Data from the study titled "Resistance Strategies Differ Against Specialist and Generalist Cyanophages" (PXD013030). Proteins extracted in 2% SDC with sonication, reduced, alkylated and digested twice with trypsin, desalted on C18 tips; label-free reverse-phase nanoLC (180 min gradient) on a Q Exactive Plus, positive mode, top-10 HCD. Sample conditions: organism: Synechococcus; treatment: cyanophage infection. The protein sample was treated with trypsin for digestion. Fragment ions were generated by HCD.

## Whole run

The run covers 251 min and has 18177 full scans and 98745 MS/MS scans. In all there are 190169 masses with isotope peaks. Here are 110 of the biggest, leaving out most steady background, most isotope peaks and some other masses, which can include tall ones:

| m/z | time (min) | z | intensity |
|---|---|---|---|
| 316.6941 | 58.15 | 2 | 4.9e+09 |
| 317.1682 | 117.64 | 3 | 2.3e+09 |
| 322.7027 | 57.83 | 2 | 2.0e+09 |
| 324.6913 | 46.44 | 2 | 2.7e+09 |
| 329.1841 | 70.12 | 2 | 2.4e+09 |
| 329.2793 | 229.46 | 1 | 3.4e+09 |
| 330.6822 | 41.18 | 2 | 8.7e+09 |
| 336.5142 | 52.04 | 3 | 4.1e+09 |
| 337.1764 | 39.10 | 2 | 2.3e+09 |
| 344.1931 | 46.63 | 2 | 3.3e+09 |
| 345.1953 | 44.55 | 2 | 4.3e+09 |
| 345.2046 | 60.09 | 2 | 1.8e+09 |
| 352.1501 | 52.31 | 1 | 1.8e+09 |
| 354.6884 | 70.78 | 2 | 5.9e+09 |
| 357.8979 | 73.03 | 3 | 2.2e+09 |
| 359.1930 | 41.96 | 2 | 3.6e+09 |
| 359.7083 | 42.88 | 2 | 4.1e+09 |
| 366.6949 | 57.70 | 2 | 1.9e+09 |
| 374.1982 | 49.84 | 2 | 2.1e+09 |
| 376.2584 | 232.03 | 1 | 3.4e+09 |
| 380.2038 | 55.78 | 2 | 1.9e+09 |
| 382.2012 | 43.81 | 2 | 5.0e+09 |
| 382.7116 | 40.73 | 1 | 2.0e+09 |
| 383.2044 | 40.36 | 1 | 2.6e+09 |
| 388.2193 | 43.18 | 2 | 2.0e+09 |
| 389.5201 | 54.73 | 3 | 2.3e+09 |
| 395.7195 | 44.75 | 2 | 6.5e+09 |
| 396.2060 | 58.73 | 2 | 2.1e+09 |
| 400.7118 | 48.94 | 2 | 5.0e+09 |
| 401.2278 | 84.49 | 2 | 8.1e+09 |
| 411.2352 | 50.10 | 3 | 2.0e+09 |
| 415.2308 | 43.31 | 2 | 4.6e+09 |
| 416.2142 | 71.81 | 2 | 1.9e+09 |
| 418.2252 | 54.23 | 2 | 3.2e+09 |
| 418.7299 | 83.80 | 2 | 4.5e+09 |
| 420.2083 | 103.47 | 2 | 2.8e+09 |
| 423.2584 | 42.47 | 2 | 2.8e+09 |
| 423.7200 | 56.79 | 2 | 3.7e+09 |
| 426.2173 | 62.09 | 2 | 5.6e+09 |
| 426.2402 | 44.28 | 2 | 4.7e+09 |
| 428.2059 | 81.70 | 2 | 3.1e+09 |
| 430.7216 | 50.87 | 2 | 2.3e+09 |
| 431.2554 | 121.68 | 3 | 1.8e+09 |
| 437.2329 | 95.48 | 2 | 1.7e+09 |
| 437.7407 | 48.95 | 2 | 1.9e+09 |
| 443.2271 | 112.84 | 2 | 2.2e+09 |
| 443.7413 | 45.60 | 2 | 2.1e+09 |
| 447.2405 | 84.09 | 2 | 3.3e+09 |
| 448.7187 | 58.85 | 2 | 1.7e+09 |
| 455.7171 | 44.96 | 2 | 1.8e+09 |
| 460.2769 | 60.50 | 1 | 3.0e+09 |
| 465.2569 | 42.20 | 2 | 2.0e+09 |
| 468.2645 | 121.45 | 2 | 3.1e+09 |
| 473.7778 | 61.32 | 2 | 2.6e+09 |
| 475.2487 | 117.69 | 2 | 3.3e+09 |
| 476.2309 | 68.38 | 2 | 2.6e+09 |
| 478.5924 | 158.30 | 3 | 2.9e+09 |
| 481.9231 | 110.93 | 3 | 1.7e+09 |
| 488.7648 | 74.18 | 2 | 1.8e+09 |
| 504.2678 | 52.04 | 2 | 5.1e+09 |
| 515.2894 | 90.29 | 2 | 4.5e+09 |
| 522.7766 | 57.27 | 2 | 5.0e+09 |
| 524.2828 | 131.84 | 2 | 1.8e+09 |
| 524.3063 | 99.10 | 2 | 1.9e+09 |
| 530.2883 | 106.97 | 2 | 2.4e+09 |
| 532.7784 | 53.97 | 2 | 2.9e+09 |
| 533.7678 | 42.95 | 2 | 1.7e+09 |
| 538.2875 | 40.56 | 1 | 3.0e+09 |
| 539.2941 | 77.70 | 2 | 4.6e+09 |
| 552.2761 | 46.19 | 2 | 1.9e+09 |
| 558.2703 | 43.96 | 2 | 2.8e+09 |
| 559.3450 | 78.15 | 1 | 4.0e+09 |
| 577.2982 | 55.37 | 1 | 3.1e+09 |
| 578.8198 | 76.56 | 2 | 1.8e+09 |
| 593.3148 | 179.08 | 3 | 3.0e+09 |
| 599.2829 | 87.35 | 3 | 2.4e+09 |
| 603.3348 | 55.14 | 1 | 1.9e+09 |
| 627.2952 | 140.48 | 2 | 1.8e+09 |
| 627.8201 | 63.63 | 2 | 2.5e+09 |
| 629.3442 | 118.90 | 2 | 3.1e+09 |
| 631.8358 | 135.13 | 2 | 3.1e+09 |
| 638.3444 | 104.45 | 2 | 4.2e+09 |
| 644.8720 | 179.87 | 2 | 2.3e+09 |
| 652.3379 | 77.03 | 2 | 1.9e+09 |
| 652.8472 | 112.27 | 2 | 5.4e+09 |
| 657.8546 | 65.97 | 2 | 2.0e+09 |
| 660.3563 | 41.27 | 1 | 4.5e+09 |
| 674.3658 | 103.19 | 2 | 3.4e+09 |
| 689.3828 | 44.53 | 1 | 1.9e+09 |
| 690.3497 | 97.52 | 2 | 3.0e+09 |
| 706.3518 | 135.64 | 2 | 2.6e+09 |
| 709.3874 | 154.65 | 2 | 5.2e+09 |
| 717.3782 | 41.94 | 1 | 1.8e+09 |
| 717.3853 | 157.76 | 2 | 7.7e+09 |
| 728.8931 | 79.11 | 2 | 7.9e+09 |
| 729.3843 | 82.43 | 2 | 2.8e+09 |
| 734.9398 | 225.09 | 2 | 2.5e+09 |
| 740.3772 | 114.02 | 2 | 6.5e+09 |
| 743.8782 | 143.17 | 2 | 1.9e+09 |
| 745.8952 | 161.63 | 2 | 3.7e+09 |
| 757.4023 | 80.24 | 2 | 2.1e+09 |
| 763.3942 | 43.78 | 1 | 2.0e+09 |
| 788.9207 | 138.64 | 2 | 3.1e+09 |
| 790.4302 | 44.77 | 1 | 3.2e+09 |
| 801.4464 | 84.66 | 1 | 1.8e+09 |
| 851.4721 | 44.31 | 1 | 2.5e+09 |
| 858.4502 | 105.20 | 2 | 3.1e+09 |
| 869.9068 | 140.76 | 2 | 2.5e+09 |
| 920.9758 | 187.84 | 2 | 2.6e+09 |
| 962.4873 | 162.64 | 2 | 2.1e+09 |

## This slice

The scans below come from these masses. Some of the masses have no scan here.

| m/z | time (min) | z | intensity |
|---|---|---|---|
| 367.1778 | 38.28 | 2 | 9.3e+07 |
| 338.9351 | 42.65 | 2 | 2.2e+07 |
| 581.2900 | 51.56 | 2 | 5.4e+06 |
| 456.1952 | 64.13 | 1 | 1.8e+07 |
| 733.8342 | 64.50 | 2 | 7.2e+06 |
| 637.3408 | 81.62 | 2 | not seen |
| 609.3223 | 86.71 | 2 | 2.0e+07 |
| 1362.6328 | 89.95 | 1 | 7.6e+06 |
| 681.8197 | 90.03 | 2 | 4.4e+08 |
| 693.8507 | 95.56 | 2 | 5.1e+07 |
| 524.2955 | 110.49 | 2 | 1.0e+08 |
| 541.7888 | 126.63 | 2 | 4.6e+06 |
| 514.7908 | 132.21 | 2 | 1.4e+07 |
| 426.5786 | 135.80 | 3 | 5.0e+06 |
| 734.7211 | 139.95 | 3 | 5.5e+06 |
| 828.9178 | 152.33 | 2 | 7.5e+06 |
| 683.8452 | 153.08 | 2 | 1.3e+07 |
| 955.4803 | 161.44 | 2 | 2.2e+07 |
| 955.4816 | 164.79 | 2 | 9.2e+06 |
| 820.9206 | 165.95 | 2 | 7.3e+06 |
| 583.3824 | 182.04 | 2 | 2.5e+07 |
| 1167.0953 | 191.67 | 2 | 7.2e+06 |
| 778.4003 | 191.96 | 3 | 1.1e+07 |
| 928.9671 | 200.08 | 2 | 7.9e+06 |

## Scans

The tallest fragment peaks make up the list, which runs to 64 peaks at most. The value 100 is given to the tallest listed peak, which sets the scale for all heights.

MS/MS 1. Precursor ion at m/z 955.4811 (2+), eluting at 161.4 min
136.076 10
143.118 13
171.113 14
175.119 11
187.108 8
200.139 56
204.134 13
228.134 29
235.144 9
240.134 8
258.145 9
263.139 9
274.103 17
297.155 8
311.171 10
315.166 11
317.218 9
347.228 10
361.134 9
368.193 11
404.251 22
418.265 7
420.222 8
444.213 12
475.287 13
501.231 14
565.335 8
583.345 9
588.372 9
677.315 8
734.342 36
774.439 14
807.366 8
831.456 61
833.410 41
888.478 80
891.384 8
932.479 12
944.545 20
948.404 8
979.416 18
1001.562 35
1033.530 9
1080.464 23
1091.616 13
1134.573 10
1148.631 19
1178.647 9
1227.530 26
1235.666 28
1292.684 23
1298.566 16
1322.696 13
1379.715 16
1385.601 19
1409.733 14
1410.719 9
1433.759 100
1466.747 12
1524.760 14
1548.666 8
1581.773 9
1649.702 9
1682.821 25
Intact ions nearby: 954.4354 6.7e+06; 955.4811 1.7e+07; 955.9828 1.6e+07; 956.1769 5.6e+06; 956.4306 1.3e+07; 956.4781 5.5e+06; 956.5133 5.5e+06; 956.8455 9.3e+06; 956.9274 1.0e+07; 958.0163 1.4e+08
Rank 1: AAVSGDSSGSFIGGGELASLK
Confidence: moderate
Peak annotations: 228.134: int IGG | 240.134: int AVS-H2O | 258.145: int AVS | 311.171: b4-H2O | 315.166: int AVSG | 347.228: y3 | 368.193: b5-H2O | 418.265: y4 | 501.231: b6 | 774.439: y8 | 831.456: y9 | 944.545: y10 | 948.404: b11-H2O | 1091.616: y11 | 1178.647: y12 | 1235.666: y13 | 1322.696: y14 | 1409.733: y15 | 1524.760: y16 | 1581.773: y17

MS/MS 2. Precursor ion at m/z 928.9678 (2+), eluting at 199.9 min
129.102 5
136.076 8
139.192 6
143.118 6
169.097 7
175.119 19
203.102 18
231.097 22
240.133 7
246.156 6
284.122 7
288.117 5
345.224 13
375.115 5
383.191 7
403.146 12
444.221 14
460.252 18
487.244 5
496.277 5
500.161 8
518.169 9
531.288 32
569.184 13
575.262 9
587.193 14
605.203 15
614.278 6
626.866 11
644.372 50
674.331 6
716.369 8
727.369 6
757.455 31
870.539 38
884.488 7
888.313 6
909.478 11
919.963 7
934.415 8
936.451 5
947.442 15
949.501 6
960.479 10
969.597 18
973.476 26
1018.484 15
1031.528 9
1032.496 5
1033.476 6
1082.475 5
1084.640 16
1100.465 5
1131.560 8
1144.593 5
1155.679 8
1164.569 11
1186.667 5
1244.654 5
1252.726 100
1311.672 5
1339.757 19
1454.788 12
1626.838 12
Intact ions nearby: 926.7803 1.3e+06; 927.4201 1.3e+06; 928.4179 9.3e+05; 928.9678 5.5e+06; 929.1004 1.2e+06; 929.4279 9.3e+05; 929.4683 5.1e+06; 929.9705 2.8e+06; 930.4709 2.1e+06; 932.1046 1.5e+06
Rank 1: TEGDDSPADVLILADVAR
Confidence: very strong
Peak annotations: 169.097: int PA | 175.119: y1 | 203.102: a2 | 231.097: b2 | 246.156: y2 | 284.122: int PAD | 288.117: b3 | 345.224: y3 | 375.115: int GDDS | 383.191: int PADV | 403.146: b4 | 460.252: y4 | 496.277: int PADVL | 500.161: b5-H2O | 518.169: b5 | 531.288: y5 | 587.193: b6-H2O | 605.203: b6 | 626.866: y12(2+) | 644.372: y6 | 757.455: y7 | 870.539: y8 | 888.313: b9 | 919.963: precursor-H2O(2+) | 1084.640: y10 | 1100.465: b11 | 1155.679: y11 | 1252.726: y12 | 1339.757: y13 | 1454.788: y14 | 1626.838: y16

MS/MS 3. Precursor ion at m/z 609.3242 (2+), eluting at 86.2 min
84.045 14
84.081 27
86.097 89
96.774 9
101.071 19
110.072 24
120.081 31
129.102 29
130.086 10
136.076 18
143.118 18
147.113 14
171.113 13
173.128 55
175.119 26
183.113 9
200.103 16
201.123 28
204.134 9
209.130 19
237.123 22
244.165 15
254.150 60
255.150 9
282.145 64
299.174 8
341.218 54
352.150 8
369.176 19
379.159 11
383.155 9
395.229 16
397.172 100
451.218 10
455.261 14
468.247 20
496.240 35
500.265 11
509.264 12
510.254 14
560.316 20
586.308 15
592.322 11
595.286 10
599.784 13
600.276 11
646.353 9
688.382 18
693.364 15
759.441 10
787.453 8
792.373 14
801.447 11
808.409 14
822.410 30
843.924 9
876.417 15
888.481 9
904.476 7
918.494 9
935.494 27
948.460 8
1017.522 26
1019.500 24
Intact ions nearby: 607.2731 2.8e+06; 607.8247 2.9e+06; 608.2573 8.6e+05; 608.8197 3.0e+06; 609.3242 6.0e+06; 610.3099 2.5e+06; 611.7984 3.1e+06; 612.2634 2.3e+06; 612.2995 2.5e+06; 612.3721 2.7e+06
Rank 1: TVEEIN[Deamidated]DLKR
Confidence: moderate
Peak annotations: 84.045: Imm-E-H2O | 84.081: Imm-K-NH3 | 86.097: Imm-L/I | 173.128: a2 | 175.119: y1 | 183.113: b2-H2O | 201.123: b2 | 500.265: y8-H2O(2+) | 509.264: y8(2+) | 646.353: y5 | 759.441: y6 | 888.481: y7 | 1017.522: y8

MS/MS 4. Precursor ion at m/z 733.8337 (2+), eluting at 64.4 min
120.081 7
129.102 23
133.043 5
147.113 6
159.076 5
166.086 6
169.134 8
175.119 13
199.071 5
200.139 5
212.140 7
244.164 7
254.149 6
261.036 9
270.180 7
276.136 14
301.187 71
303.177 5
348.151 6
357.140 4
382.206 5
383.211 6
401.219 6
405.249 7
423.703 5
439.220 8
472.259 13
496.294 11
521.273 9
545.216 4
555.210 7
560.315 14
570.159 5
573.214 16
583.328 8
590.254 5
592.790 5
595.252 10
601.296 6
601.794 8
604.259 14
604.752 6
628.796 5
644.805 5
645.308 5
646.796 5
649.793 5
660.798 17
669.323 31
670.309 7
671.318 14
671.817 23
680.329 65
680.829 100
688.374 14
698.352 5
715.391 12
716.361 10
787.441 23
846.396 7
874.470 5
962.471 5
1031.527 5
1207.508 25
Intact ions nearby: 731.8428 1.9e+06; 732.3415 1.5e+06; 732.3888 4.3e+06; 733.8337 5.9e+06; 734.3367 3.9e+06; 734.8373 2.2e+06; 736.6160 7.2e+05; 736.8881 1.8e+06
Rank 1: KM[Oxidation]PVTTGDC[Carbamidomethyl]SNIAG
Confidence: moderate
Peak annotations: 133.043: Imm-C(cam) | 212.140: b2-CH4SO | 276.136: b2 | 423.703: b8(2+) | 472.259: b4 | 595.252: b11-H2O(2+) | 604.259: b11(2+) | 660.798: b12(2+) | 846.396: b8 | 1207.508: b11

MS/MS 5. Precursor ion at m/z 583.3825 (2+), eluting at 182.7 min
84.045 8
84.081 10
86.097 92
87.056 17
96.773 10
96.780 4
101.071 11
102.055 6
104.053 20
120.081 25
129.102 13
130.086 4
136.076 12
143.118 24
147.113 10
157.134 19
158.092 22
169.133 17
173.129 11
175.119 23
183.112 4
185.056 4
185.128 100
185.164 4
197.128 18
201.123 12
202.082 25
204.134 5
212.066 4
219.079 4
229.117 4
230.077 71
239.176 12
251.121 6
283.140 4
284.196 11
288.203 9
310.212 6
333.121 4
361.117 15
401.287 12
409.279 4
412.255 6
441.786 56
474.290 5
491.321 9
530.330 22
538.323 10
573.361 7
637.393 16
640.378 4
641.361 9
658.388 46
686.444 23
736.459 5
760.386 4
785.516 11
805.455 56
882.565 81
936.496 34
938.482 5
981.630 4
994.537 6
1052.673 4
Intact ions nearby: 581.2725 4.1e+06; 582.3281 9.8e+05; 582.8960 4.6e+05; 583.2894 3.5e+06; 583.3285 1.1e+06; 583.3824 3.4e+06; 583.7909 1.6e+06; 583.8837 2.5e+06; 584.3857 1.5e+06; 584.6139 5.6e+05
Rank 1: no confident match

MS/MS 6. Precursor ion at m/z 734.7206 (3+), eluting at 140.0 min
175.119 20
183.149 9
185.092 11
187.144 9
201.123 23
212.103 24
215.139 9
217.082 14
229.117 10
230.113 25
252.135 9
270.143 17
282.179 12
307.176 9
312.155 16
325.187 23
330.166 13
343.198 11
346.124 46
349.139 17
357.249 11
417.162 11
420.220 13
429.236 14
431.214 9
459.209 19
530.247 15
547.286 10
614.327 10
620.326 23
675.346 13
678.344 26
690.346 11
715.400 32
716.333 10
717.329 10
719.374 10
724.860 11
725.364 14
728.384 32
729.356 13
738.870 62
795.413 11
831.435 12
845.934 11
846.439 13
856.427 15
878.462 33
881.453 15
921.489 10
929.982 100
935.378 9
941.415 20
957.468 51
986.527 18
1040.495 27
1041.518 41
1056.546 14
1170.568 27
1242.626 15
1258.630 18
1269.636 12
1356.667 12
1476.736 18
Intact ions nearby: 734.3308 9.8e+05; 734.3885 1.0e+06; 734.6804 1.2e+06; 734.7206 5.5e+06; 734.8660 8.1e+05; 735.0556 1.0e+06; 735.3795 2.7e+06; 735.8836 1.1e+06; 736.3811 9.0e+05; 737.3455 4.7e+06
Rank 1: QTLPATLPHWTVHEQSISR isolated at M+1
Confidence: very strong
Peak annotations: 175.119: y1 | 212.103: b2-H2O | 230.113: b2 | 252.135: int PAT-H2O | 270.143: int PAT | 282.179: int LPA | 325.187: b3-H2O | 343.198: b3 | 620.326: y16(3+) | 690.346: y11(2+) | 719.374: y6 | 728.384: precursor-H2O(3+) | 738.870: y12(2+) | 795.413: y13(2+) | 845.934: y14(2+) | 846.439: y14(2+) M+1 | 856.427: y7 | 881.453: y15(2+) | 929.982: y16(2+) | 986.527: y17(2+) | 1056.546: y9 | 1242.626: y10 | 1476.736: y12

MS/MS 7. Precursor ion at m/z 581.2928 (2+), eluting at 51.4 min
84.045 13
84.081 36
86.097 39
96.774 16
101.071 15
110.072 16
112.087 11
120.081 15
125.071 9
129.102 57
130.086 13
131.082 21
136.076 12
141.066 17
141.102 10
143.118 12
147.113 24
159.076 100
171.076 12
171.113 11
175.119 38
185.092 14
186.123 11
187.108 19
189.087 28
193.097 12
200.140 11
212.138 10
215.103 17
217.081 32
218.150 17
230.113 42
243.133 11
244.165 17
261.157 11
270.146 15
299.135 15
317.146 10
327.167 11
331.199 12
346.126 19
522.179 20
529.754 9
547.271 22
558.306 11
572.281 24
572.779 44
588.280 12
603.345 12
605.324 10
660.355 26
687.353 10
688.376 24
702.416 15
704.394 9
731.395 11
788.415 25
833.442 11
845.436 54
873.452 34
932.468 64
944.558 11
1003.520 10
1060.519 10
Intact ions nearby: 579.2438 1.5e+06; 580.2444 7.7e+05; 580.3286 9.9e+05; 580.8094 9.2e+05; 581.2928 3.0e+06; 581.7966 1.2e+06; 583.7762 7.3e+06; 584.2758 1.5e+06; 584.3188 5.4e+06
Rank 1: TGASGGAITDSPK
Confidence: very strong
Peak annotations: 84.081: Imm-K-NH3 | 86.097: Imm-L/I | 129.102: y1-H2O | 130.086: y1-NH3 | 131.082: a2 | 141.066: b2-H2O | 147.113: y1 | 159.076: b2 | 185.092: int SP | 189.087: int TD-CO | 217.081: int TD | 230.113: b3 | 244.165: y2 | 299.135: b4-H2O | 317.146: b4 | 331.199: y3 | 547.271: y5 | 572.281: precursor-H2O(2+) | 572.779: precursor-NH3(2+) | 660.355: y6 | 731.395: y7 | 788.415: y8 | 845.436: y9 | 932.468: y10 | 1060.519: y12

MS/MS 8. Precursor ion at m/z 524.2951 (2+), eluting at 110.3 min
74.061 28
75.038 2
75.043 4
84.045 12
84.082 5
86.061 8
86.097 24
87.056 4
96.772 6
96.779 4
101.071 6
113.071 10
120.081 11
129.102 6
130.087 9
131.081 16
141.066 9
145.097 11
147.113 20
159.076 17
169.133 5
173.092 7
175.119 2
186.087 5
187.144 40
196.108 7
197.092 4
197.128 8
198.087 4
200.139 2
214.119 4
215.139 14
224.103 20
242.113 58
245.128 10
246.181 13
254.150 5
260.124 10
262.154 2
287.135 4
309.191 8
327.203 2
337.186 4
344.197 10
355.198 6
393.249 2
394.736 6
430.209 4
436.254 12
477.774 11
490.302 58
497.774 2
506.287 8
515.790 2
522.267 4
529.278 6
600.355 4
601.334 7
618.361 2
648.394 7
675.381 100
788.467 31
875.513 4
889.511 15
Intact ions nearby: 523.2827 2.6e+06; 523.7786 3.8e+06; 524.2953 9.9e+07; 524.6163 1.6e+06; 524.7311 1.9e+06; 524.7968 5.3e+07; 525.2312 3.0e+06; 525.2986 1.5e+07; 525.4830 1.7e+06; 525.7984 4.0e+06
Rank 1: GTTLGQPFVK
Confidence: very strong
Peak annotations: 74.061: Imm-T | 84.045: Imm-Q-NH3 | 84.082: Imm-K-NH3 | 86.097: Imm-L/I | 101.071: Imm-Q | 120.081: Imm-F | 129.102: y1-H2O | 130.087: y1-NH3 | 131.081: a2 | 141.066: b2-H2O | 147.113: y1 | 159.076: b2 | 186.087: int GQ | 187.144: int TL-CO | 197.128: int TL-H2O | 215.139: int TL | 242.113: b3-H2O | 245.128: int PF | 246.181: y2 | 260.124: b3 | 344.197: int PFV | 355.198: b4-H2O | 393.249: y3 | 394.736: y7(2+) | 430.209: int GQPF | 436.254: y8-H2O(2+) | 490.302: y4 | 601.334: y5-NH3 | 618.361: y5 | 675.381: y6 | 788.467: y7 | 889.511: y8

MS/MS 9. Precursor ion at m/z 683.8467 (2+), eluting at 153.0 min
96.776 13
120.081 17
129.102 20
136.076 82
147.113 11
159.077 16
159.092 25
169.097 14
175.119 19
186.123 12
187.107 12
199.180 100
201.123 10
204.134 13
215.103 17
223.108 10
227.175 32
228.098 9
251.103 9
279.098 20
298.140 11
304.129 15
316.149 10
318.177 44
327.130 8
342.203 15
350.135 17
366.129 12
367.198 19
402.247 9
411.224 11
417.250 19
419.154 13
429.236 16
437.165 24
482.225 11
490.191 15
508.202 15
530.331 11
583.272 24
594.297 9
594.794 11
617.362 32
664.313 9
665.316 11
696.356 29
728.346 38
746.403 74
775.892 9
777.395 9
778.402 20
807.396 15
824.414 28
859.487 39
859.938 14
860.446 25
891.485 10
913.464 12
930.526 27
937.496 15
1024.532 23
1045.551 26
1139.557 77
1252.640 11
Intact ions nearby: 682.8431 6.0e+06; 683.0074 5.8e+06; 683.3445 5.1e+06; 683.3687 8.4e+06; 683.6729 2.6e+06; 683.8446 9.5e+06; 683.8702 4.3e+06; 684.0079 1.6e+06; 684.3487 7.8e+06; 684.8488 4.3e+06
Rank 1: unidentified

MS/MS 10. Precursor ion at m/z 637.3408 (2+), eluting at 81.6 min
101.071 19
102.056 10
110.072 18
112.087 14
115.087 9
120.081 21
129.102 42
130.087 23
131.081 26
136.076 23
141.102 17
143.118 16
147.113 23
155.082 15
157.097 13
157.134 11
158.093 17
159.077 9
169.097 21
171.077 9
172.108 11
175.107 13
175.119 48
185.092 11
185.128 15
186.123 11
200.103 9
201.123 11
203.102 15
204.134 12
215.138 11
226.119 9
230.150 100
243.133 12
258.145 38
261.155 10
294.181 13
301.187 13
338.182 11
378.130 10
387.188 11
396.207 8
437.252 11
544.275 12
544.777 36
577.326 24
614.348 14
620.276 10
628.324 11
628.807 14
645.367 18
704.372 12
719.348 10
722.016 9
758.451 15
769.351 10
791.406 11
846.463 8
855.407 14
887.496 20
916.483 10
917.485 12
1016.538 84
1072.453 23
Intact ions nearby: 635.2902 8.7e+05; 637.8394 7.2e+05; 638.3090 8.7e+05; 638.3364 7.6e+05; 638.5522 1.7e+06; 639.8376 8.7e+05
Rank 1: [Carbamidomethyl]-TVEEINDLKR
Confidence: moderate
Peak annotations: 102.056: Imm-E | 112.087: Imm-R-NH3 | 131.081: a1 | 158.093: y1-NH3 | 159.077: b1 | 175.119: y1 | 230.150: a2 | 258.145: b2 | 387.188: b3 | 645.367: y5 | 758.451: y6 | 887.496: y7 | 1016.538: y8

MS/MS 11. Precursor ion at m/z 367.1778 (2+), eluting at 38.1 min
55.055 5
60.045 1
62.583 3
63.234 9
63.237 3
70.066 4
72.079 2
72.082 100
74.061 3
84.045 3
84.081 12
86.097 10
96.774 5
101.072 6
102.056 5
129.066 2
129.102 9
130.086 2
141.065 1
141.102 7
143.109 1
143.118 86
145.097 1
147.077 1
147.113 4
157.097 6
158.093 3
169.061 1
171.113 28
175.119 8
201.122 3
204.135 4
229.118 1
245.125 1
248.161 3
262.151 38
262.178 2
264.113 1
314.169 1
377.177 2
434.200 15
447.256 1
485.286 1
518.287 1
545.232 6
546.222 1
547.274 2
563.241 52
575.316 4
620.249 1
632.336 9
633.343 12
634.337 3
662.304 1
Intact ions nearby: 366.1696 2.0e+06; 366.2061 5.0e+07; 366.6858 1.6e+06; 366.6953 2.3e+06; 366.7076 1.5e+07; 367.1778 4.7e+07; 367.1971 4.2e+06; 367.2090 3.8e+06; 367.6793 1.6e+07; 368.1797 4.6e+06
Rank 1: unknown

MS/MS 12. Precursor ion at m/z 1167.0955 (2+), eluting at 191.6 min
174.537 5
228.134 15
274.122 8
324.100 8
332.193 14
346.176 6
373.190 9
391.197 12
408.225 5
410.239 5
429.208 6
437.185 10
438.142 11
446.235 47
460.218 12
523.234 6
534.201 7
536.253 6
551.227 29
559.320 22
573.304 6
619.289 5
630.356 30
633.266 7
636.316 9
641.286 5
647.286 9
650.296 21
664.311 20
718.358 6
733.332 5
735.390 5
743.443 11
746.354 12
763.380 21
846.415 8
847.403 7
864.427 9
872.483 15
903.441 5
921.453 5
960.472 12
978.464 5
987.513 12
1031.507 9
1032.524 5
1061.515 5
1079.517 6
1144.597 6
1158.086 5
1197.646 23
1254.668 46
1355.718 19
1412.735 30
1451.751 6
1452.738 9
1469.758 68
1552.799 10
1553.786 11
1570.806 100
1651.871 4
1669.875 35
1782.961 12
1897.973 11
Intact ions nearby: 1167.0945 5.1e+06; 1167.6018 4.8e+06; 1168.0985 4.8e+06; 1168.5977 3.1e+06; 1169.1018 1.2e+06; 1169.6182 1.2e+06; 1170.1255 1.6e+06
Rank 1: INYC[Carbamidomethyl]LVTGGTGPLDELAINGQK
Confidence: very strong
Peak annotations: 228.134: b2 | 274.122: int C[Carbamidomethyl]L | 324.100: int YC[Carbamidomethyl] | 332.193: y3 | 373.190: b3-H2O | 391.197: b3 | 429.208: y4-NH3 | 437.185: int YC[Carbamidomethyl]L | 438.142: int NYC[Carbamidomethyl] | 446.235: y4 | 523.234: a4 | 534.201: b4-NH3 | 536.253: int YC[Carbamidomethyl]LV | 551.227: b4 | 559.320: y5 | 630.356: y6 | 636.316: a5 | 647.286: b5-NH3 | 664.311: b5 | 735.390: a6 | 743.443: y7 | 746.354: b6-NH3 | 763.380: b6 | 846.415: b7-H2O | 847.403: b7-NH3 | 864.427: b7 | 872.483: y8 | 903.441: b8-H2O | 921.453: b8 | 978.464: b9 | 987.513: y9 | 1061.515: b10-H2O | 1079.517: b10 | 1158.086: precursor-H2O(2+) | 1197.646: y11 | 1254.668: y12 | 1355.718: y13 | 1412.735: y14 | 1451.751: y15-H2O | 1452.738: y15-NH3 | 1469.758: y15 | 1552.799: y16-H2O | 1553.786: y16-NH3 | 1570.806: y16 | 1651.871: y17-H2O | 1669.875: y17 | 1782.961: y18

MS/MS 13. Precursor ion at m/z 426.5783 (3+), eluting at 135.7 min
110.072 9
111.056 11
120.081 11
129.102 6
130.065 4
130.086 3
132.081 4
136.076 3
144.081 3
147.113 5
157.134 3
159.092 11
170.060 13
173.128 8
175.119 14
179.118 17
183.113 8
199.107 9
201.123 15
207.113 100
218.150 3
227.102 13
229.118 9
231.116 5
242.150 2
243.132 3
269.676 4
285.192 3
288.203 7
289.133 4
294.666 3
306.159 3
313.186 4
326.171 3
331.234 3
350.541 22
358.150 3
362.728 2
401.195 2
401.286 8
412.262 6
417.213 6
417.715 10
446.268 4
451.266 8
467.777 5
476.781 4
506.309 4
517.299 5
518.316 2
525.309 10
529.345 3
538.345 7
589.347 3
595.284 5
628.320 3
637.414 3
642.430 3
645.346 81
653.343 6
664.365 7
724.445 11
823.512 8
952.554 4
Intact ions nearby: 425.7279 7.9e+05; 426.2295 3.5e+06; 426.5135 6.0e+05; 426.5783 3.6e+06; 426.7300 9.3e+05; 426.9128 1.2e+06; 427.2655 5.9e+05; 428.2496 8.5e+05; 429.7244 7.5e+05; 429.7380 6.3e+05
Rank 1: LDPEVSVHLLR
Confidence: very strong
Peak annotations: 110.072: Imm-H | 175.119: y1 | 201.123: a2 | 229.118: b2 | 269.676: y4(2+) | 288.203: y2 | 326.171: b3 | 350.541: y9(3+) | 362.728: y6(2+) | 401.286: y3 | 412.262: y7(2+) | 467.777: y8-H2O(2+) | 476.781: y8(2+) | 525.309: y9(2+) | 538.345: y4 | 637.414: y5 | 724.445: y6 | 823.512: y7 | 952.554: y8

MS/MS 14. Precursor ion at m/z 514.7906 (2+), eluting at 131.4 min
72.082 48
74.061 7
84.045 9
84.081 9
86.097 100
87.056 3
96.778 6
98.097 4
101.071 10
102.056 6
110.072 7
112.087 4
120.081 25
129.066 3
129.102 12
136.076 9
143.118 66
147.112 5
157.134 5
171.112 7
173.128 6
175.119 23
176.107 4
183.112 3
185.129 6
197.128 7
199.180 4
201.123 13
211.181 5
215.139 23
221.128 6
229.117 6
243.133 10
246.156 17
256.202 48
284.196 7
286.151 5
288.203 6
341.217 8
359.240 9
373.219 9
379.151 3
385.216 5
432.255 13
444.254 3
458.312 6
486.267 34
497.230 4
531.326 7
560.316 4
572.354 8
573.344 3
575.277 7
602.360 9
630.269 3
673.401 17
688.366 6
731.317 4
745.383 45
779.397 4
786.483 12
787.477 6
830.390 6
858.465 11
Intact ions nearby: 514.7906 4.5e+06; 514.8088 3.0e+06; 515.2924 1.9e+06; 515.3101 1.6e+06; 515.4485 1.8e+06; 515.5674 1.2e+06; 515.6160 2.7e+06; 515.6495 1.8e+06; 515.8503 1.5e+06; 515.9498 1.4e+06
Rank 1: [Carbamidomethyl]-LLGLVDDAR
Confidence: strong
Peak annotations: 72.082: Imm-V | 86.097: Imm-L/I | 112.087: Imm-R-NH3 | 143.118: a1 | 171.112: b1 | 175.119: y1 | 246.156: y2 | 256.202: a2 | 284.196: b2 | 341.217: b3 | 575.277: y5 | 688.366: y6 | 745.383: y7 | 858.465: y8

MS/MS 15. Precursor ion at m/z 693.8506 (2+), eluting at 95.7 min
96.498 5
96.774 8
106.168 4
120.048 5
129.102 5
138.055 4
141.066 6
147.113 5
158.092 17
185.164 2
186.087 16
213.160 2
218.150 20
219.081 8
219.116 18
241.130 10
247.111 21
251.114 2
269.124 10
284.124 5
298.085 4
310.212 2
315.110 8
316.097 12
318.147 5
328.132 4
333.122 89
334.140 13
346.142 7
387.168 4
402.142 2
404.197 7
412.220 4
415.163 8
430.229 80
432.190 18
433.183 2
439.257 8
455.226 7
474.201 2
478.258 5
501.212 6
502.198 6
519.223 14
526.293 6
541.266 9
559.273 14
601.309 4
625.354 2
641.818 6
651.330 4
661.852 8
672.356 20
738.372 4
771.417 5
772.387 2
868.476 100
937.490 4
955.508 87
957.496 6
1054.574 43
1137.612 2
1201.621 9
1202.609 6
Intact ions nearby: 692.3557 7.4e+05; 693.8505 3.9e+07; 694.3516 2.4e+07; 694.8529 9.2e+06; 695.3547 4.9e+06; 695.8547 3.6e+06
Rank 1: NAM[Oxidation]VSPVLEPDAK
Confidence: very strong
Peak annotations: 129.102: y1-H2O | 147.113: y1 | 158.092: a2 | 185.164: int VL-CO | 186.087: b2 | 213.160: int VL | 218.150: y2 | 219.081: int AM[Oxidation] | 219.116: int M[Oxidation]V-CO | 247.111: int M[Oxidation]V | 269.124: b3-CH4SO | 284.124: int PDA | 310.212: int PVL | 315.110: b3-H2O | 316.097: b3-NH3 | 318.147: int AM[Oxidation]V | 333.122: b3 | 334.140: int M[Oxidation]VS | 404.197: a4 | 412.220: y4-H2O | 415.163: b4-NH3 | 430.229: y4 | 432.190: b4 | 439.257: int PVLE | 455.226: b5-CH4SO | 478.258: y9(2+) | 501.212: b5-H2O | 502.198: b5-NH3 | 519.223: b5 | 541.266: y5-H2O | 559.273: y5 | 601.309: y11(2+) | 651.330: int PVLEPD | 661.852: precursor-CH4SO(2+) | 672.356: y6 | 771.417: y7 | 868.476: y8 | 937.490: y9-H2O | 955.508: y9 | 1054.574: y10 | 1137.612: y11-CH4SO | 1201.621: y11

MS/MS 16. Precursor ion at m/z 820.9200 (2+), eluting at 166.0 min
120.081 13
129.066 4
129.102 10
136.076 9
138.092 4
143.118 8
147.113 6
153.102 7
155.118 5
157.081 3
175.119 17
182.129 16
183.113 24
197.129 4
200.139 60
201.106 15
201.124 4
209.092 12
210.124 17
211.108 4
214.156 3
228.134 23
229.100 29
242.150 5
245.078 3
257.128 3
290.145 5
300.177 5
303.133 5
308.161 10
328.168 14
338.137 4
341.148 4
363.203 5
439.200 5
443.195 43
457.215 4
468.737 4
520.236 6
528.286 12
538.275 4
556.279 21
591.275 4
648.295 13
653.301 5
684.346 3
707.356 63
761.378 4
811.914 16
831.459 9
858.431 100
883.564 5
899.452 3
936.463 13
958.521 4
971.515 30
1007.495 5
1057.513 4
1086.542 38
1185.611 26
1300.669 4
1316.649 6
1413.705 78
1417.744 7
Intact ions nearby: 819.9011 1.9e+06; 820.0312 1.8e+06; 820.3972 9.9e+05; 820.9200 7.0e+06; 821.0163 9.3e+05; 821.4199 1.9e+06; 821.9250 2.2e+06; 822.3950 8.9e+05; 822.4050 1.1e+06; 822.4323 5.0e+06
Rank 1: QVPMVDLPLGATEDR
Confidence: very strong
Peak annotations: 129.066: int GA | 175.119: y1 | 197.129: int VP | 200.139: a2 | 201.106: int PM-CO | 210.124: b2-H2O | 211.108: b2-NH3 | 228.134: b2 | 229.100: int PM | 242.150: int LGA | 245.078: int ED | 290.145: y2 | 308.161: b3-NH3 | 328.168: int VPM | 439.200: b4-NH3 | 443.195: int PMVD | 520.236: y4 | 538.275: b5-NH3 | 556.279: int PMVDL | 591.275: y5 | 648.295: y6 | 653.301: b6-NH3 | 707.356: y13(2+) | 761.378: y7 | 811.914: precursor-H2O(2+) | 858.431: y8 | 971.515: y9 | 1086.542: y10 | 1185.611: y11 | 1316.649: y12 | 1413.705: y13

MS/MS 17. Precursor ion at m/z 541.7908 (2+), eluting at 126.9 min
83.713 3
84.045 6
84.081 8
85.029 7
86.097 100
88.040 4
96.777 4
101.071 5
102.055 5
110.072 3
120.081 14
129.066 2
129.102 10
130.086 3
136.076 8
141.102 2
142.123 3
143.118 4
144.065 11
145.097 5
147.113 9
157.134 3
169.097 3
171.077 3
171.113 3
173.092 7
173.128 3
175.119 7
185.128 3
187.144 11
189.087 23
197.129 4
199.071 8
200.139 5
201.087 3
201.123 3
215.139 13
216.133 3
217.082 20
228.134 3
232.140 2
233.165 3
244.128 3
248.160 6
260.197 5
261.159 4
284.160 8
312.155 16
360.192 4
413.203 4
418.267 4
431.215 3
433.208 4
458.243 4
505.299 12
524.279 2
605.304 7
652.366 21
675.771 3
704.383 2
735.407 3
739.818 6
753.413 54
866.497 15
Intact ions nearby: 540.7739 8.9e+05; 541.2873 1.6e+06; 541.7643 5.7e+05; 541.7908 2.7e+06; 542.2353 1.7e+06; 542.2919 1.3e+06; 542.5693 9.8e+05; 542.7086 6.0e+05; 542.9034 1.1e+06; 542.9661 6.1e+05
Rank 1: DTITFSGTLK
Confidence: very strong
Peak annotations: 84.081: Imm-K-NH3 | 86.097: Imm-L/I | 88.040: a1 | 120.081: Imm-F | 129.102: y1-H2O | 130.086: y1-NH3 | 147.113: y1 | 187.144: int TI-CO | 189.087: a2 | 197.129: int TI-H2O | 199.071: b2-H2O | 215.139: int TI | 217.082: b2 | 260.197: y2 | 312.155: b3-H2O | 413.203: b4-H2O | 418.267: y4 | 431.215: b4 | 505.299: y5 | 652.366: y6 | 735.407: y7-H2O | 753.413: y7 | 866.497: y8

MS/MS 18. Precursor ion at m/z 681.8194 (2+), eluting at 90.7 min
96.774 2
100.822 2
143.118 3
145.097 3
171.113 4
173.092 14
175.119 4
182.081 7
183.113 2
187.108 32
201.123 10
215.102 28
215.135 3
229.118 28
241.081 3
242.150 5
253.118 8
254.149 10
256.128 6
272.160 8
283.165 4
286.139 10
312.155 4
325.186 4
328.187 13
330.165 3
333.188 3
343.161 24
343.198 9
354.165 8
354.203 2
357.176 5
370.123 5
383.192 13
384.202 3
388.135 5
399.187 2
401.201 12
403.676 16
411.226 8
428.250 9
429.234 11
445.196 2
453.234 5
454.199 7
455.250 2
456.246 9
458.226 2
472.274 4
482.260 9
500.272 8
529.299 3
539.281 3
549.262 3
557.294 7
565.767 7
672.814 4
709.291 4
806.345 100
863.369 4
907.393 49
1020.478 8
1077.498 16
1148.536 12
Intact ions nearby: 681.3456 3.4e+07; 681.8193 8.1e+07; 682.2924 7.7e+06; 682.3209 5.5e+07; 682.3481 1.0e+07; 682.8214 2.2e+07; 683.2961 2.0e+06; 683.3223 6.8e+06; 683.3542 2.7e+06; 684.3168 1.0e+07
Rank 1: DVAGLTPC[Carbamidomethyl]SESAR
Confidence: very strong
Peak annotations: 143.118: int VA-CO | 171.113: int VA | 175.119: y1 | 187.108: a2 | 215.102: b2 | 242.150: int AGL | 254.149: int GLT-H2O | 272.160: int GLT | 286.139: b3 | 333.188: y3 | 343.161: b4 | 343.198: int AGLT | 403.676: y7(2+) | 428.250: a5 | 454.199: y8(2+) | 456.246: b5 | 529.299: a6 | 539.281: b6-H2O | 549.262: y5 | 557.294: b6 | 565.767: y11-H2O(2+) | 672.814: precursor-H2O(2+) | 709.291: y6 | 806.345: y7 | 907.393: y8 | 1020.478: y9 | 1077.498: y10 | 1148.536: y11

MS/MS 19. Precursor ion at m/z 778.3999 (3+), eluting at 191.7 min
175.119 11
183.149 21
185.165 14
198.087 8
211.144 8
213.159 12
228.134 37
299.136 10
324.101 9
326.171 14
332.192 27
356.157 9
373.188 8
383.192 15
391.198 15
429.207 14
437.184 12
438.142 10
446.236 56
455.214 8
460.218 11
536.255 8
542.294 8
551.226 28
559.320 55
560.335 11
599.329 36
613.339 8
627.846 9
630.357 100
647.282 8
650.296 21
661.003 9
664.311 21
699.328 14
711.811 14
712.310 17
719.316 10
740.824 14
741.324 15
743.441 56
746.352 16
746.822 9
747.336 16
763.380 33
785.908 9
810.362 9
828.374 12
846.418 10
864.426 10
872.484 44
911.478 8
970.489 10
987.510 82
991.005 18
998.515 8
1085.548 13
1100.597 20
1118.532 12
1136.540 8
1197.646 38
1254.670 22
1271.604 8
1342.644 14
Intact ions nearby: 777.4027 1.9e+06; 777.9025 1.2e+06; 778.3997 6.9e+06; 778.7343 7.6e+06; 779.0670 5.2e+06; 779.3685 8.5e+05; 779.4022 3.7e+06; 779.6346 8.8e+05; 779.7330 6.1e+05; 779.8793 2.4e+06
The same neutral mass as scan 12, in a different charge state and at about the same time. Recurring here: that scan's y4, y5, y6, y7, y8, y9, y11 and y12.
Rank 1: INYC[Carbamidomethyl]LVTGGTGPLDELAINGQK
Confidence: very strong
Peak annotations: 183.149: int PL-CO | 185.165: int LV-CO | 211.144: int PL | 213.159: int LV | 228.134: b2 | 324.101: int YC[Carbamidomethyl] | 326.171: int PLD | 332.192: y3 | 373.188: b3-H2O | 383.192: int GPLD | 391.198: b3 | 429.207: y4-NH3 | 437.184: int YC[Carbamidomethyl]L | 438.142: int NYC[Carbamidomethyl] | 446.236: y4 | 455.214: int PLDE | 536.255: int YC[Carbamidomethyl]LV | 542.294: y5-NH3 | 551.226: b4 | 559.320: y5 | 599.329: y11(2+) | 630.357: y6 | 647.282: b5-NH3 | 664.311: b5 | 743.441: y7 | 746.352: b6-NH3 | 763.380: b6 | 785.908: y16(2+) | 846.418: b7-H2O | 864.426: b7 | 872.484: y8 | 970.489: y9-NH3 | 987.510: y9 | 1100.597: y10 | 1118.532: b11-H2O | 1136.540: b11 | 1197.646: y11 | 1254.670: y12

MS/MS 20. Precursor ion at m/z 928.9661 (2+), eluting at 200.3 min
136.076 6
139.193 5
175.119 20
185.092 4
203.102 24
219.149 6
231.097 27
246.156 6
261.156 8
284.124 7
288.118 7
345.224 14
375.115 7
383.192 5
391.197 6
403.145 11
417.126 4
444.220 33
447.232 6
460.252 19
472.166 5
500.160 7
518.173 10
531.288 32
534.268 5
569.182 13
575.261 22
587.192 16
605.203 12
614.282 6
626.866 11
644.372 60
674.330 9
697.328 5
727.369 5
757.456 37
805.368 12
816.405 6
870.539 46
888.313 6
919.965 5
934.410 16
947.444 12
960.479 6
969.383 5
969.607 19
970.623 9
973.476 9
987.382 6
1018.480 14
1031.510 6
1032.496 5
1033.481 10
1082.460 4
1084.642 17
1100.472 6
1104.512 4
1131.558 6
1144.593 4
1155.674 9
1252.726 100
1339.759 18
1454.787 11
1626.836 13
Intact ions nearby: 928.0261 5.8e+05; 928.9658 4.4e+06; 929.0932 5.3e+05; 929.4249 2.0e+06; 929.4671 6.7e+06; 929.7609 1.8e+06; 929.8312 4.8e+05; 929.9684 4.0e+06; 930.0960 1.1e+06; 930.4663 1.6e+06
The same precursor as scan 2 and at about the same time. Recurring here: that scan's y8, y10, y11, y12, y12(2+), y13, y14 and y16.
Rank 1: TEGDDSPADVLILADVAR
Confidence: very strong
Peak annotations: 175.119: y1 | 185.092: int SP | 203.102: a2 | 231.097: b2 | 246.156: y2 | 284.124: int PAD | 288.118: b3 | 345.224: y3 | 375.115: int GDDS | 383.192: int PADV | 403.145: b4 | 417.126: int EGDD | 460.252: y4 | 500.160: b5-H2O | 518.173: b5 | 531.288: y5 | 587.192: b6-H2O | 605.203: b6 | 626.866: y12(2+) | 644.372: y6 | 757.456: y7 | 870.539: y8 | 888.313: b9 | 919.965: precursor-H2O(2+) | 969.383: b10-H2O | 969.607: y9 | 987.382: b10 | 1082.460: b11-H2O | 1084.642: y10 | 1100.472: b11 | 1155.674: y11 | 1252.726: y12 | 1339.759: y13 | 1454.787: y14 | 1626.836: y16

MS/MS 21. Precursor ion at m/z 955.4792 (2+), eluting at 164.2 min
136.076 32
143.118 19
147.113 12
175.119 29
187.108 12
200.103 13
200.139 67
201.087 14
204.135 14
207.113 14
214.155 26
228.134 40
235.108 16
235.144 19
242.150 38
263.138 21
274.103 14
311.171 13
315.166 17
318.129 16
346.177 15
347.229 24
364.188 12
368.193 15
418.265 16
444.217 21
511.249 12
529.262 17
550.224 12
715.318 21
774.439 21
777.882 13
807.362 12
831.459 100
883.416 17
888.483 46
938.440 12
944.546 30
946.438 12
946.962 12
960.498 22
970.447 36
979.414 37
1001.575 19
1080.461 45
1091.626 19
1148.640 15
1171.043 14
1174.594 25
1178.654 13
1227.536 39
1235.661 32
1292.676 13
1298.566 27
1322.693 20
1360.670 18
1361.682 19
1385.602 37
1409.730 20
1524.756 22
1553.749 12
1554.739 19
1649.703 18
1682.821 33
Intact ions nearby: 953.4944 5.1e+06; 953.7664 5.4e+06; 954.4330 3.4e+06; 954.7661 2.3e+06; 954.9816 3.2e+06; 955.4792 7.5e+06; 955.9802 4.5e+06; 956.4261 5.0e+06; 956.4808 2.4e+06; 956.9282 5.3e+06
Rank 1: AAVSGDSSGSFIGGGELASLK
Confidence: moderate
Peak annotations: 147.113: y1 | 214.155: a3 | 228.134: int IGG | 242.150: b3 | 311.171: b4-H2O | 315.166: int AVSG | 347.229: y3 | 368.193: b5-H2O | 418.265: y4 | 774.439: y8 | 831.459: y9 | 944.546: y10 | 946.962: precursor-NH3(2+) | 1091.626: y11 | 1178.654: y12 | 1235.661: y13 | 1322.693: y14 | 1409.730: y15 | 1524.756: y16

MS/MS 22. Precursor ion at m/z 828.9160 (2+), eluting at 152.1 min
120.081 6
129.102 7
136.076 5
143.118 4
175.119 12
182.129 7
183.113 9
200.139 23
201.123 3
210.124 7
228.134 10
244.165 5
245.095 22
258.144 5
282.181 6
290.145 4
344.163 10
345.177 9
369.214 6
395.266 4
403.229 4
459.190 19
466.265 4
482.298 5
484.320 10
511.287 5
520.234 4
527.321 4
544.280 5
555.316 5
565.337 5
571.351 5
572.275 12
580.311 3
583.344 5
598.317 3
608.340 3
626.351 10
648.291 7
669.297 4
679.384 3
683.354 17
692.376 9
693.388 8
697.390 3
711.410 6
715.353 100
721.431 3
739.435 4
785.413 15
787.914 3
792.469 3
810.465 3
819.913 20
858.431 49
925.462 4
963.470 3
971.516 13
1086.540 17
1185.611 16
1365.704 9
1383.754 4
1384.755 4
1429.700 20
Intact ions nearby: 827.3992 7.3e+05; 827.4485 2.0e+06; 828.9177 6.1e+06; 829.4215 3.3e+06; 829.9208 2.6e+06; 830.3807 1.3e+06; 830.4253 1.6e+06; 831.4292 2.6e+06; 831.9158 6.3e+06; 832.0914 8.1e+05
Against scan 16, this peptide measures about 15.99 Da heavier. The peaks in common include that scan's y1, y2, y4, y6, y8, y9, y10 and y11. Shifted by that mass, divided by the ion's charge: that scan's y13 to 1429.700, y13(2+) to 715.353.
Rank 1: QVPM[Oxidation]VDLPLGATEDR
Confidence: very strong
Peak annotations: 175.119: y1 | 200.139: a2 | 210.124: b2-H2O | 228.134: b2 | 245.095: int PM[Oxidation] | 290.145: y2 | 344.163: int VPM[Oxidation] | 459.190: int PM[Oxidation]VD | 520.234: y4 | 572.275: int PM[Oxidation]VDL | 648.291: y6 | 669.297: b6-NH3 | 683.354: y13-CH4SO(2+) | 715.353: y13(2+) | 819.913: precursor-H2O(2+) | 858.431: y8 | 971.516: y9 | 1086.540: y10 | 1185.611: y11 | 1365.704: y13-CH4SO | 1429.700: y13

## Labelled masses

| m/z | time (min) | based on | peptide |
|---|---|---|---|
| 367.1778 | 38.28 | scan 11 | unknown |
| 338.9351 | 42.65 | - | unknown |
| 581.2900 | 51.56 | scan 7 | TGASGGAITDSPK |
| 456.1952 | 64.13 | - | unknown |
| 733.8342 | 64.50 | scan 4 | KM[Oxidation]PVTTGDC[Carbamidomethyl]SNIAG (uncertain) |
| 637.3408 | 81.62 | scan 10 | [Carbamidomethyl]-TVEEINDLKR (uncertain) |
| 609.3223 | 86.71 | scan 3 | TVEEIN[Deamidated]DLKR (uncertain) |
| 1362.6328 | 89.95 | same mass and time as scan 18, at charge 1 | DVAGLTPC[Carbamidomethyl]SESAR |
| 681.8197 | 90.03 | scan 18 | DVAGLTPC[Carbamidomethyl]SESAR |
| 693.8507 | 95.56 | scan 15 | NAM[Oxidation]VSPVLEPDAK |
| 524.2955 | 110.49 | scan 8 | GTTLGQPFVK |
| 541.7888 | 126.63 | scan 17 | DTITFSGTLK |
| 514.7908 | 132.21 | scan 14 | [Carbamidomethyl]-LLGLVDDAR |
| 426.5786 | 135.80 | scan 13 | LDPEVSVHLLR |
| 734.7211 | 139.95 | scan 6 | QTLPATLPHWTVHEQSISR isolated at M+1 |
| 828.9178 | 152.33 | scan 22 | QVPM[Oxidation]VDLPLGATEDR |
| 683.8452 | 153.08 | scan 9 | unknown |
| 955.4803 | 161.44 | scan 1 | AAVSGDSSGSFIGGGELASLK (uncertain) |
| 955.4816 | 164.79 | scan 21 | AAVSGDSSGSFIGGGELASLK (uncertain) |
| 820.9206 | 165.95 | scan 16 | QVPMVDLPLGATEDR |
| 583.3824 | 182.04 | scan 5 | unknown |
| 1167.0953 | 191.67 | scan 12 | INYC[Carbamidomethyl]LVTGGTGPLDELAINGQK |
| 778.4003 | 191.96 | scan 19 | INYC[Carbamidomethyl]LVTGGTGPLDELAINGQK |
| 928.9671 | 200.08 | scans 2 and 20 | TEGDDSPADVLILADVAR |